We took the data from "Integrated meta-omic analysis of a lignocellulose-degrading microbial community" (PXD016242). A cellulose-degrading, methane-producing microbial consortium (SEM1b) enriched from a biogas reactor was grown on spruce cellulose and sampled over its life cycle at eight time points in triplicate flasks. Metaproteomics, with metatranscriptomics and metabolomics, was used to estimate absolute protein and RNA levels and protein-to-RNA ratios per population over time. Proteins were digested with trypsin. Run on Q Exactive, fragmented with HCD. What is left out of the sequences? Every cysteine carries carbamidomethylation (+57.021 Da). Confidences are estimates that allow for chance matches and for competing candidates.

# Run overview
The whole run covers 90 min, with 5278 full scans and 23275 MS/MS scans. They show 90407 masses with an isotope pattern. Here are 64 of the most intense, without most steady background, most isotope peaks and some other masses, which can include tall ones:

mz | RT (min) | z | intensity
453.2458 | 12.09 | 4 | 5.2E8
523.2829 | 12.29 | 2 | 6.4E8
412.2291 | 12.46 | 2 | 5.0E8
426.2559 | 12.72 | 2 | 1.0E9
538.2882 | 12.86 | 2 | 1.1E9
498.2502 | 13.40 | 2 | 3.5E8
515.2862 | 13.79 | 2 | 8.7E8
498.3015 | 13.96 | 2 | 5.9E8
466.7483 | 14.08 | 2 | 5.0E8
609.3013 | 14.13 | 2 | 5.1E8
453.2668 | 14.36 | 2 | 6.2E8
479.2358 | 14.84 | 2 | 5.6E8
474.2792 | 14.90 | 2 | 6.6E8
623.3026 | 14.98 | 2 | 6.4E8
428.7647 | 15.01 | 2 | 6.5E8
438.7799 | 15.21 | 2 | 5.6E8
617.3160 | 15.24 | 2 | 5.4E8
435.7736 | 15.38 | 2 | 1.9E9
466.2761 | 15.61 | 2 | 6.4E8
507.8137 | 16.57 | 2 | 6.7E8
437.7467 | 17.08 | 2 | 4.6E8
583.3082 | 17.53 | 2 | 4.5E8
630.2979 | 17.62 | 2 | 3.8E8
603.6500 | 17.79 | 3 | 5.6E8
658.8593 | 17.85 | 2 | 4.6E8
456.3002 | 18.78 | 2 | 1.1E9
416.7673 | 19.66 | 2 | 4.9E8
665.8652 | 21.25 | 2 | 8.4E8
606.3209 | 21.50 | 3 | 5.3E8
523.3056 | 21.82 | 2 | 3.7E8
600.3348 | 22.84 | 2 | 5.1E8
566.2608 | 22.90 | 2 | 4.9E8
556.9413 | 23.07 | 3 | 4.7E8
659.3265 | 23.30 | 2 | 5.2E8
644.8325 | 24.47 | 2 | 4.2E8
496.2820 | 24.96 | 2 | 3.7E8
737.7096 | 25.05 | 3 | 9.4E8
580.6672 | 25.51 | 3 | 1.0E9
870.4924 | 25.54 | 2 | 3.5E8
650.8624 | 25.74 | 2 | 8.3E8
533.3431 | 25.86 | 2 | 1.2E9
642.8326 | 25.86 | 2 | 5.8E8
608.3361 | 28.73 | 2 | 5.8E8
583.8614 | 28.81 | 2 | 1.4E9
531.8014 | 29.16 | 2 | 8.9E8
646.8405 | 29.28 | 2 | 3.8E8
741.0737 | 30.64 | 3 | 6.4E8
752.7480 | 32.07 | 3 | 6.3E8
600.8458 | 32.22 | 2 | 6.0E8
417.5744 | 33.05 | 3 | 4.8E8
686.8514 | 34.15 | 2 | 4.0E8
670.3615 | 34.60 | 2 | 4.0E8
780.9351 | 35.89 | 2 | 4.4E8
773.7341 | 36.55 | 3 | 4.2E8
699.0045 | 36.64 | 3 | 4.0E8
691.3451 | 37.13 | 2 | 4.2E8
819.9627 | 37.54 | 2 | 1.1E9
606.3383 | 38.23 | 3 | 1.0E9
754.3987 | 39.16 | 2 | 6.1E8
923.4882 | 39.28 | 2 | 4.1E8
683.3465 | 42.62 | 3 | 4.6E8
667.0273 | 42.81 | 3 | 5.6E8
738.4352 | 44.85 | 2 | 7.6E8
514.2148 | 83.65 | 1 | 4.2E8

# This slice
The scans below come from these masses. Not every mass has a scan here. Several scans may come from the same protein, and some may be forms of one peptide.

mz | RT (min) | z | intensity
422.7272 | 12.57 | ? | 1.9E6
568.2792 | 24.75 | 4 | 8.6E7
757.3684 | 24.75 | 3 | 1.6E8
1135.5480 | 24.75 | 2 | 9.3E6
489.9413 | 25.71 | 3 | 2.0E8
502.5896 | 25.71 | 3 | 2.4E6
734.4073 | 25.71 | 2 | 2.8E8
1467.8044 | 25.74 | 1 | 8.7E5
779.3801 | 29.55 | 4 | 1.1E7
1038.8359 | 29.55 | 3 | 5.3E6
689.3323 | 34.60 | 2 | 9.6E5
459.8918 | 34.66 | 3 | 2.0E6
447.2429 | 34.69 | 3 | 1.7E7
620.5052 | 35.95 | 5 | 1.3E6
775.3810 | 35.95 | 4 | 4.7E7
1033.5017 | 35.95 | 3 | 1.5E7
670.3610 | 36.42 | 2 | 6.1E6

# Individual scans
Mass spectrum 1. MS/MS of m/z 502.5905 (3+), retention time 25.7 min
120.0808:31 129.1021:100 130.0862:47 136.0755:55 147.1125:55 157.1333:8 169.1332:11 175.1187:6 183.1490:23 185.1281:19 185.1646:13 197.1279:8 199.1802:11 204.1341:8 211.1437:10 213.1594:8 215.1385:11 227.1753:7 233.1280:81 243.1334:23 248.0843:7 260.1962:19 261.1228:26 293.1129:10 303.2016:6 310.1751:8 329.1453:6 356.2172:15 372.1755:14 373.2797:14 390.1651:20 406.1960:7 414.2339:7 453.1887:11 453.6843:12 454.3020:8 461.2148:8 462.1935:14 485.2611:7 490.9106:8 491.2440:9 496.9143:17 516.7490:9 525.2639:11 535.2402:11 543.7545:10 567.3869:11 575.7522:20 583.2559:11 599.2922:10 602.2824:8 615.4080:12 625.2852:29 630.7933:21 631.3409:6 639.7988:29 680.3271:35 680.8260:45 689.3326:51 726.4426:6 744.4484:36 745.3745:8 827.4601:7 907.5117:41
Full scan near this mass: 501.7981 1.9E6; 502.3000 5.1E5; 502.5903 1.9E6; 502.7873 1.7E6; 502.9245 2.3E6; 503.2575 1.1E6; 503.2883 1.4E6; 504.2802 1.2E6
First choice: KVILEVAEEFYK with a calcium ion in place of two protons (+37.947 Da); the site is not settled
Posterior probability: 70%
Other possibilities: KFIEERTEYYK (prob. 5%); anything else (prob. 25%)
More than one peptide fits the precursor and some of the fragments.
From: Pyruvate flavodoxin/ferredoxin oxidoreductase domain protein (Cthe_2392, A3DI15, Acetivibrio thermocellus), if the peptide is right
Fragment matches, taking the likeliest candidate: y1-H2O = 129.1021, imm Y = 136.0755, y1 = 147.1125, y11²⁺ = 689.3326, y1-NH3 = 130.0862, y11-NH3²⁺ = 680.8260, b11²⁺ = 680.3271, imm F = 120.0808, y10²⁺ = 639.7988, y10-H2O²⁺ = 630.7933, precursor-NH3³⁺ = 496.9143, int. ILE = 356.2172, y7²⁺ = 462.1935, y7-NH3²⁺ = 453.6843, b9²⁺ = 525.2639, y7-H2O²⁺ = 453.1887, y9²⁺ = 583.2559, b2-NH3 = 211.1437, b9-NH3²⁺ = 516.7490, y2 = 310.1751

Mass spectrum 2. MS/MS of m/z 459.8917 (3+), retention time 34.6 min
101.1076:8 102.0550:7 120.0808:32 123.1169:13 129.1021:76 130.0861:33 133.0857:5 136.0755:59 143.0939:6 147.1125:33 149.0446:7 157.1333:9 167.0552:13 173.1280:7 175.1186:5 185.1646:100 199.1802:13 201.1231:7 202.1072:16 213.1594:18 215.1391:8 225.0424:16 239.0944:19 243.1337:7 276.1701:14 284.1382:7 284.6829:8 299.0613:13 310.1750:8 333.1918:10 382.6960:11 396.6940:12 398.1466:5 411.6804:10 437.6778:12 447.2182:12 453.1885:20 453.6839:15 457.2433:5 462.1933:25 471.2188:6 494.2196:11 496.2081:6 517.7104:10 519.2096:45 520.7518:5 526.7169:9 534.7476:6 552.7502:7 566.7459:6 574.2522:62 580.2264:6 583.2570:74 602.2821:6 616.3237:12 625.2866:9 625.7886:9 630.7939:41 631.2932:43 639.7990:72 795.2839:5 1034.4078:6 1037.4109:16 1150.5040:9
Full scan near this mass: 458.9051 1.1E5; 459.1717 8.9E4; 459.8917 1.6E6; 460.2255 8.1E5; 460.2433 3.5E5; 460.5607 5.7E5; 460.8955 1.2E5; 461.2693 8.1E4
First choice: VILEVAEEFYK + a calcium ion in place of two protons (+37.947 Da) (site open)
Posterior probability: 90%
Other possibilities: nothing close
From: Pyruvate flavodoxin/ferredoxin oxidoreductase domain protein (Cthe_2392, A3DI15, Acetivibrio thermocellus)
Fragment matches: a2 = 185.1646, y1-H2O = 129.1021, y9²⁺ = 583.2570, y10²⁺ = 639.7990, y9-H2O²⁺ = 574.2522, imm Y = 136.0755, y10-H2O²⁺ isotope = 631.2932, y10-H2O²⁺ = 630.7939, y1-NH3 = 130.0861, y1 = 147.1125, imm F = 120.0808, y7²⁺ = 462.1933, y7-H2O²⁺ = 453.1885, b2 = 213.1594, y7-NH3²⁺ = 453.6839, y8-H2O²⁺ = 517.7104, y8²⁺ = 526.7169, y2 = 310.1750, int. LE-CO = 215.1391, imm K = 101.1076, int. LE = 243.1337, imm E = 102.0550, y8-H2O = 1034.4078, y3 = 457.2433

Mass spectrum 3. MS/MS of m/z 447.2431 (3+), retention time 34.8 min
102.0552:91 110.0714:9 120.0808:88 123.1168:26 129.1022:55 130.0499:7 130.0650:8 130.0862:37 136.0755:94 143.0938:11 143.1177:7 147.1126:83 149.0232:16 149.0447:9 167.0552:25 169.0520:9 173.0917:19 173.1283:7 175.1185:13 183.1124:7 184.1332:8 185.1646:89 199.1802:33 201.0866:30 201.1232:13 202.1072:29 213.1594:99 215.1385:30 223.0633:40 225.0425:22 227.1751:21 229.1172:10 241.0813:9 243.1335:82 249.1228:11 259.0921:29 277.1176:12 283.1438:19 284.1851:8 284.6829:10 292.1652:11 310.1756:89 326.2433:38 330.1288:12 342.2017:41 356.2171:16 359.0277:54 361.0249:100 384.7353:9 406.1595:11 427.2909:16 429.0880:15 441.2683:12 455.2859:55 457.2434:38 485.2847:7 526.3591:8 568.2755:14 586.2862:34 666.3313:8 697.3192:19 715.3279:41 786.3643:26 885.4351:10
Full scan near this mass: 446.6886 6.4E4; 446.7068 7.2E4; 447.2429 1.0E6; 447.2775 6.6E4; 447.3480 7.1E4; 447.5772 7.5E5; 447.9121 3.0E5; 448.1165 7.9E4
Relative to scan 2, this peptide measures about 37.95 Da lighter. Recurring here: that scan's b2, y1, y2 and y3.
First choice: VILEVAEEFYK
Posterior probability: 99%
Other possibilities: nothing close
From: Pyruvate flavodoxin/ferredoxin oxidoreductase domain protein (Cthe_2392, A3DI15, Acetivibrio thermocellus)
Fragment matches: b2 = 213.1594, imm Y = 136.0755, imm E = 102.0552, a2 = 185.1646, y2 = 310.1756, imm F = 120.0808, y1 = 147.1126, int. LE = 243.1335, y1-H2O = 129.1022, b4 = 455.2859, int. LEV = 342.2017, y5 = 715.3279, y3 = 457.2434, b3 = 326.2433, y1-NH3 = 130.0862, y4 = 586.2862, int. IL-CO = 199.1802, int. LE-CO = 215.1385, int. AE = 201.0866, int. EE = 259.0921, y6 = 786.3643, int. IL = 227.1751, y5-H2O = 697.3192, int. AE-CO = 173.0917, int. ILE = 356.2171, a4 = 427.2909, y4-H2O = 568.2755, int. EV-CO = 201.1232, int. EF = 277.1176, int. AEE = 330.1288, int. EEF = 406.1595, int. EF-CO = 249.1228, y2-H2O = 292.1652, int. EV = 229.1172, y7 = 885.4351, int. EE-H2O = 241.0813

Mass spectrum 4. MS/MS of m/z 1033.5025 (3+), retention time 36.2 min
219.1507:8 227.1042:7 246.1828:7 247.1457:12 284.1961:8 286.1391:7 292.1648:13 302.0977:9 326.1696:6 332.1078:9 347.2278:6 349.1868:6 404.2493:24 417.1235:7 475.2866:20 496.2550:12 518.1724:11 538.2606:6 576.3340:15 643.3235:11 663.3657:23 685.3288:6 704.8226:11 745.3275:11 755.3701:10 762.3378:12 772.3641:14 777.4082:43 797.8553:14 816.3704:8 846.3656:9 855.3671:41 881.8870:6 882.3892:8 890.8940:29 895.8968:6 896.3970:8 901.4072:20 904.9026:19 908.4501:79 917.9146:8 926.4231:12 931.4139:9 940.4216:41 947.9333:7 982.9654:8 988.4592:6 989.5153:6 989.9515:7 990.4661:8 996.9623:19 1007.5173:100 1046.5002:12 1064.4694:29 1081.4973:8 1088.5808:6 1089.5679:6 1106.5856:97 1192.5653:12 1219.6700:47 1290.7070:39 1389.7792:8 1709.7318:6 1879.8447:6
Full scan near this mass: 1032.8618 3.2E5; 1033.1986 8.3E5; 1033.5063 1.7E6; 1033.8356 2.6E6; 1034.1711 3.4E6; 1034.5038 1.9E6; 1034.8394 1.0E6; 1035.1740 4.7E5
First choice: KYGFFEEYKTDDADVAIVVMNSTAGTVK
Posterior probability: 99%
Other possibilities: nothing close
From: Pyruvate flavodoxin/ferredoxin oxidoreductase domain protein (Cthe_2392, A3DI15, Acetivibrio thermocellus)
Fragment matches: y10 = 1007.5173, y11 = 1106.5856, y9 = 908.4501, y12 = 1219.6700, y8 = 777.4082, b16²⁺ = 940.4216, b14²⁺ = 855.3671, y13 = 1290.7070, b8 = 1064.4694, y4 = 404.2493, y7 = 663.3657, b7 = 901.4072, y5 = 475.2866, b17²⁺ = 996.9623, b15²⁺ = 904.9026, y6 = 576.3340, b6 = 772.3641, b13²⁺ = 797.8553, b2 = 292.1648, b18²⁺ = 1046.5002, b4 = 496.2550, b12²⁺ = 762.3378, b9 = 1192.5653, b11²⁺ = 704.8226, b5 = 643.3235, b16-H2O²⁺ = 931.4139, int. DDA = 302.0977, b14-H2O²⁺ = 846.3656, int. TDD = 332.1078, b15-NH3²⁺ = 896.3970, y14 = 1389.7792, int. VAI = 284.1961, int. DDAD = 417.1235, int. ADV = 286.1391, y2 = 246.1828, b14 = 1709.7318, y3 = 347.2278, y11-NH3 = 1089.5679, b17-NH3²⁺ = 988.4592, b15-H2O²⁺ = 895.8968, b16 = 1879.8447, y10-H2O = 989.5153, b3 = 349.1868, y11-H2O = 1088.5808

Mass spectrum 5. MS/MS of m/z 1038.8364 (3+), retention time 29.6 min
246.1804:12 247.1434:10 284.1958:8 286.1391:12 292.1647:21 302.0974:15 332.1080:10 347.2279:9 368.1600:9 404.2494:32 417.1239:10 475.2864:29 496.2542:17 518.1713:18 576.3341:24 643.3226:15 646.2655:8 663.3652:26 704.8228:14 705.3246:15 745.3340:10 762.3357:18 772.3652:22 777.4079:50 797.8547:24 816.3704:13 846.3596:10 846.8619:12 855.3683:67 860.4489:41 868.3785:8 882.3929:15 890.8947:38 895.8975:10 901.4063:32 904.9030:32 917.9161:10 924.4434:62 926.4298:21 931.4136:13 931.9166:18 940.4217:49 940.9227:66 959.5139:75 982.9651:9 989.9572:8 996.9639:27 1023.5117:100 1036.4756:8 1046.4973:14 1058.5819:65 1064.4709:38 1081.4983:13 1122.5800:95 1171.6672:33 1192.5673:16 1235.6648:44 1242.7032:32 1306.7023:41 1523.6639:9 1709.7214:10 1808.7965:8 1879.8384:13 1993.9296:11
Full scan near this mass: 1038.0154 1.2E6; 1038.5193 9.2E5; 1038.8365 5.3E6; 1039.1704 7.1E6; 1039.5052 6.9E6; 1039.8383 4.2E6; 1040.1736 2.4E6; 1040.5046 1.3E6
Against scan 4, this peptide measures about 16.00 Da heavier. Shared peaks include scan 4's b18²⁺, y2, y3, y4, y5, y6, y7 and y8. Moved by the same mass: that scan's y9 to 924.4434, y10 to 1023.5117, y11 to 1122.5800, y12 to 1235.6648, y13 to 1306.7023.
First choice: KYGFFEEYKTDDADVAIVVM(ox)NSTAGTVK
Posterior probability: 99%
Other possibilities: nothing close
From: Pyruvate flavodoxin/ferredoxin oxidoreductase domain protein (Cthe_2392, A3DI15, Acetivibrio thermocellus)
Fragment matches: y10 = 1023.5117, y11 = 1122.5800, y10-CH4SO = 959.5139, b14²⁺ = 855.3683, b16²⁺ isotope = 940.9227, y11-CH4SO = 1058.5819, y9 = 924.4434, y8 = 777.4079, b16²⁺ = 940.4217, y12 = 1235.6648, y9-CH4SO = 860.4489, y13 = 1306.7023, b8 = 1064.4709, y12-CH4SO = 1171.6672, y13-CH4SO = 1242.7032, y4 = 404.2494, b7 = 901.4063, b15²⁺ = 904.9030, y5 = 475.2864, b17²⁺ = 996.9639, y7 = 663.3652, y6 = 576.3341, b13²⁺ = 797.8547, b6 = 772.3652, b2 = 292.1647, b12²⁺ = 762.3357, b16-H2O²⁺ isotope = 931.9166, b4 = 496.2542, b9 = 1192.5673, b11²⁺ isotope = 705.3246, b5 = 643.3226, int. DDA = 302.0974, b11²⁺ = 704.8228, b18²⁺ = 1046.4973, b16-H2O²⁺ = 931.4136, b16 = 1879.8384, int. ADV = 286.1391, y2 = 246.1804, b14-NH3²⁺ = 846.8619, b15-H2O²⁺ = 895.8975, int. DDAD = 417.1239, int. TDD = 332.1080, b14-H2O²⁺ = 846.3596, b14 = 1709.7214, int. YGF = 368.1600, y3 = 347.2279, b12 = 1523.6639, int. VAI = 284.1958, b15 = 1808.7965, a8 = 1036.4756

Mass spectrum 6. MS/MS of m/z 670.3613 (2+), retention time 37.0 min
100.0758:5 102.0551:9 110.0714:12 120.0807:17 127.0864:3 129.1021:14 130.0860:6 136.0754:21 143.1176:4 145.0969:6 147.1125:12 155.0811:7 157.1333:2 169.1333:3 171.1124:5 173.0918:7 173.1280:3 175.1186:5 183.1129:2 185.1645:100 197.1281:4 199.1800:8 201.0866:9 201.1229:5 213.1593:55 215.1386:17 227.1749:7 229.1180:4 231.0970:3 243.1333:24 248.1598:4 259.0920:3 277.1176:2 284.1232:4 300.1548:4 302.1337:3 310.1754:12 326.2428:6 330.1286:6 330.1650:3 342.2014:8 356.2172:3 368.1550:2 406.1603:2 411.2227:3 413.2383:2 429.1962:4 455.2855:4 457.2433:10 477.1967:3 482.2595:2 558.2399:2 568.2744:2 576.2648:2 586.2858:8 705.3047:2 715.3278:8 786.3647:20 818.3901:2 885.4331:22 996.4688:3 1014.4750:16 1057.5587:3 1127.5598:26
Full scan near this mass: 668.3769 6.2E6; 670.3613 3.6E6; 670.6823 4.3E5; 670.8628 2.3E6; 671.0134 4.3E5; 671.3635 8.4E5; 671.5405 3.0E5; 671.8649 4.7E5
Same neutral mass as scan 3, in a different charge state, but 2 min later. Recurring here: that scan's b4, y1, y2, y3, y4, y5, y6 and y7.
First choice: VILEVAEEFYK
Posterior probability: 99%
Other possibilities: nothing close
From: Pyruvate flavodoxin/ferredoxin oxidoreductase domain protein (Cthe_2392, A3DI15, Acetivibrio thermocellus)
Fragment matches: a2 = 185.1645, b2 = 213.1593, y9 = 1127.5598, int. LE = 243.1333, y7 = 885.4331, imm Y = 136.0754, y6 = 786.3647, imm F = 120.0807, int. LE-CO = 215.1386, y8 = 1014.4750, y1-H2O = 129.1021, y2 = 310.1754, y1 = 147.1125, y3 = 457.2433, imm E = 102.0551, int. AE = 201.0866, int. LEV = 342.2014, y4 = 586.2858, y5 = 715.3278, int. IL-CO = 199.1800, int. IL = 227.1749, int. AE-CO = 173.0918, int. AEE = 330.1286, y1-NH3 = 130.0860, b3 = 326.2428, int. EV-CO = 201.1229, int. VA = 171.1124, int. EVAE = 429.1962, b4 = 455.2855, int. VA-CO = 143.1176, int. EV = 229.1180, int. EVA = 300.1548, int. ILE = 356.2172, int. EE = 259.0920, int. AEEF = 477.1967, int. EE-CO = 231.0970, y8-H2O = 996.4688, int. EF = 277.1176, y4-H2O = 568.2744, int. EEF = 406.1603, int. LEVA = 413.2383

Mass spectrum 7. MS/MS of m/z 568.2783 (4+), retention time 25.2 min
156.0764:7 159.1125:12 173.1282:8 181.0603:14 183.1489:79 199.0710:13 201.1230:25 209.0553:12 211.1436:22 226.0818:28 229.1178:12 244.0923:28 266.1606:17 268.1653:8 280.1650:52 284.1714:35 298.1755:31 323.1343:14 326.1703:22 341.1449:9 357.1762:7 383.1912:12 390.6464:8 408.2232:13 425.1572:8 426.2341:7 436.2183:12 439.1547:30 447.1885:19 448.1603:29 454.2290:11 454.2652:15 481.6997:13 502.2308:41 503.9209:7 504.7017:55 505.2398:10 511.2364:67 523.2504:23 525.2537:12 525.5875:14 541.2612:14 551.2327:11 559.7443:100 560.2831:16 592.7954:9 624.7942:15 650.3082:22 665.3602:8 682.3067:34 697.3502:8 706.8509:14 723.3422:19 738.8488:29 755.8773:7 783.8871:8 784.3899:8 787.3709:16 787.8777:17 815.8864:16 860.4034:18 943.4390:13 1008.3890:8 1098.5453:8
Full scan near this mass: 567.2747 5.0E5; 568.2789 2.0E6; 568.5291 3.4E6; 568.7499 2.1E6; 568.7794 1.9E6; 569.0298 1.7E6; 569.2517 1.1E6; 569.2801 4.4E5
First choice: ENPISVGPLDLQM(ox)HYFEHK
Posterior probability: 99%
Other possibilities: nothing close
From: Pyruvate flavodoxin/ferredoxin oxidoreductase domain protein (Cthe_2392, A3DI15, Acetivibrio thermocellus)
Fragment matches: y8-NH3²⁺ = 559.7443, int. PIS-H2O = 280.1650, y2 = 284.1714, y10²⁺ = 682.3067, int. PIS = 298.1755, y11²⁺ = 738.8488, b2-H2O = 226.0818, b2 = 244.0923, b5-H2O = 523.2504, int. PLD = 326.1703, y10-CH4SO²⁺ = 650.3082, y5 = 723.3422, y6 = 860.4034, y2-H2O = 266.1606, y12²⁺ isotope = 787.8777, y4 = 560.2831, y12²⁺ = 787.3709, y13²⁺ = 815.8864, int. PISVG = 454.2652, y9²⁺ = 624.7942, y11-CH4SO²⁺ = 706.8509, y12³⁺ isotope = 525.5875, b5 = 541.2612, b3-H2O = 323.1343, y7-CH4SO = 943.4390, b4-H2O = 436.2183, y12³⁺ = 525.2537, int. GPLD = 383.1912, b4 = 454.2290, y9-CH4SO²⁺ = 592.7954, b3 = 341.1449, b7 = 697.3502, y13-CH4SO²⁺ isotope = 784.3899, y13-CH4SO²⁺ = 783.8871, int. GPL = 268.1653, a4 = 426.2341, int. DLQ = 357.1762

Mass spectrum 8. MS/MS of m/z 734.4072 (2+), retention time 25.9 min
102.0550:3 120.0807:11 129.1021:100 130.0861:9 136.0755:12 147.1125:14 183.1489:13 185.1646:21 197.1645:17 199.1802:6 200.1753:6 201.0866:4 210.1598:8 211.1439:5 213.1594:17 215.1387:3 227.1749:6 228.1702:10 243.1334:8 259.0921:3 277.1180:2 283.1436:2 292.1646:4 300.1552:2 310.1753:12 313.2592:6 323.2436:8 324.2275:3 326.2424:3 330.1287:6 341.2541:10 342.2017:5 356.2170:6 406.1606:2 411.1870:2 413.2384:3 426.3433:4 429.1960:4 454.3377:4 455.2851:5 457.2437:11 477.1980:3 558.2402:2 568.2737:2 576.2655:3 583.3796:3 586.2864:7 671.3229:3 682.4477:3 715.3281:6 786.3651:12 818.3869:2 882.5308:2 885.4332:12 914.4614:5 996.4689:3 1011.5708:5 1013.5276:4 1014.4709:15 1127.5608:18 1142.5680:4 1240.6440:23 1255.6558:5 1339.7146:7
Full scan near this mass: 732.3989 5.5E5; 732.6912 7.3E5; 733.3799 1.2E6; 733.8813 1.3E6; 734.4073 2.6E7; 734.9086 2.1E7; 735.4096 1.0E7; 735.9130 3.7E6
Compared with scan 6, the neutral mass is about 128.09 Da heavier. Recurring here: that scan's y2, y3, y4, y5, y6, y7, y8 and y9. Moved by the same mass: that scan's b2 to 341.2541 (b3 here), b3 to 454.3377 (b4 here), b4 to 583.3796 (b5 here).
First choice: KVILEVAEEFYK
Posterior probability: 99%
Other possibilities: nothing close
From: Pyruvate flavodoxin/ferredoxin oxidoreductase domain protein (Cthe_2392, A3DI15, Acetivibrio thermocellus)
Fragment matches: y1-H2O = 129.1021, y10 = 1240.6440, int. VI-CO = 185.1646, y9 = 1127.5608, int. VI = 213.1594, y8 = 1014.4709, y1 = 147.1125, imm Y = 136.0755, y6 = 786.3651, y2 = 310.1753, y7 = 885.4332, imm F = 120.0807, y3 = 457.2437, b2 = 228.1702, b3 = 341.2541, y1-NH3 = 130.0861, int. LE = 243.1334, b2-H2O = 210.1598, b3-H2O = 323.2436, y4 = 586.2864, y11 = 1339.7146, y5 = 715.3281, int. IL = 227.1749, a3 = 313.2592, int. AEE = 330.1287, int. IL-CO = 199.1802, int. ILE = 356.2170, a2 = 200.1753, int. VILE = 455.2851, b2-NH3 = 211.1439, int. LEV = 342.2017, b9 = 1011.5708, int. EVAE = 429.1960, b4 = 454.3377, int. AE = 201.0866, y2-H2O = 292.1646, a4 = 426.3433, int. LE-CO = 215.1387, b3-NH3 = 324.2275, b6 = 682.4477, int. AEEF = 477.1980, int. VIL = 326.2424, b5 = 583.3796, imm E = 102.0550, y8-H2O = 996.4689, int. LEVA = 413.2384, int. EE = 259.0921, int. EEF = 406.1606, b8 = 882.5308, int. EVA = 300.1552, y4-H2O = 568.2737, int. EF = 277.1180

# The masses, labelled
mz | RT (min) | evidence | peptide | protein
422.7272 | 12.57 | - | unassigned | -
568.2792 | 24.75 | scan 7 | ENPISVGPLDLQM(ox)HYFEHK | Pyruvate flavodoxin/ferredoxin oxidoreductase domain protein (A3DI15)
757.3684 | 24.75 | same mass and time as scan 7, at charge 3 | ENPISVGPLDLQM(ox)HYFEHK | Pyruvate flavodoxin/ferredoxin oxidoreductase domain protein (A3DI15)
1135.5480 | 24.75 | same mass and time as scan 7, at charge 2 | ENPISVGPLDLQM(ox)HYFEHK | Pyruvate flavodoxin/ferredoxin oxidoreductase domain protein (A3DI15)
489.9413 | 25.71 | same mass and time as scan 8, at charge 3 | KVILEVAEEFYK | Pyruvate flavodoxin/ferredoxin oxidoreductase domain protein (A3DI15)
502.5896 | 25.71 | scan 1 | KVILEVAEEFYK and a calcium ion in place of two protons (+37.947 Da), position not fixed by the fragments (uncertain) | Pyruvate flavodoxin/ferredoxin oxidoreductase domain protein (A3DI15), if the peptide is right
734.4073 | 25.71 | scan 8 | KVILEVAEEFYK | Pyruvate flavodoxin/ferredoxin oxidoreductase domain protein (A3DI15)
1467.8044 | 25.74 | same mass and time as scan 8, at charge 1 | KVILEVAEEFYK | Pyruvate flavodoxin/ferredoxin oxidoreductase domain protein (A3DI15)
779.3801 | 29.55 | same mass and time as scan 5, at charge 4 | KYGFFEEYKTDDADVAIVVM(ox)NSTAGTVK | Pyruvate flavodoxin/ferredoxin oxidoreductase domain protein (A3DI15)
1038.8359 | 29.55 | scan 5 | KYGFFEEYKTDDADVAIVVM(ox)NSTAGTVK | Pyruvate flavodoxin/ferredoxin oxidoreductase domain protein (A3DI15)
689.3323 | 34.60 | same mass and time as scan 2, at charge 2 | VILEVAEEFYK with a calcium ion in place of two protons (+37.947 Da) (unlocalised) | Pyruvate flavodoxin/ferredoxin oxidoreductase domain protein (A3DI15)
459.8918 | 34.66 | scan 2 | VILEVAEEFYK plus a calcium ion in place of two protons (+37.947 Da), site not determined | Pyruvate flavodoxin/ferredoxin oxidoreductase domain protein (A3DI15)
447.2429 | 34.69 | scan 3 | VILEVAEEFYK | Pyruvate flavodoxin/ferredoxin oxidoreductase domain protein (A3DI15)
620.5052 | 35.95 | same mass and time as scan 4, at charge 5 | KYGFFEEYKTDDADVAIVVMNSTAGTVK | Pyruvate flavodoxin/ferredoxin oxidoreductase domain protein (A3DI15)
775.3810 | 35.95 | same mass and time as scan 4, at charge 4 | KYGFFEEYKTDDADVAIVVMNSTAGTVK | Pyruvate flavodoxin/ferredoxin oxidoreductase domain protein (A3DI15)
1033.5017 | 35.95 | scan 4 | KYGFFEEYKTDDADVAIVVMNSTAGTVK | Pyruvate flavodoxin/ferredoxin oxidoreductase domain protein (A3DI15)
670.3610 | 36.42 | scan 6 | VILEVAEEFYK | Pyruvate flavodoxin/ferredoxin oxidoreductase domain protein (A3DI15)

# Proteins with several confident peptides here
- Scans 2, 3, 4, 5, 6, 7 and 8: 4 peptides of Pyruvate flavodoxin/ferredoxin oxidoreductase domain protein (Cthe_2392, A3DI15, Acetivibrio thermocellus). These scans cover residues 204-222, 234-245 and 250-277 of its 394 residues. Scan 1 may belong here too.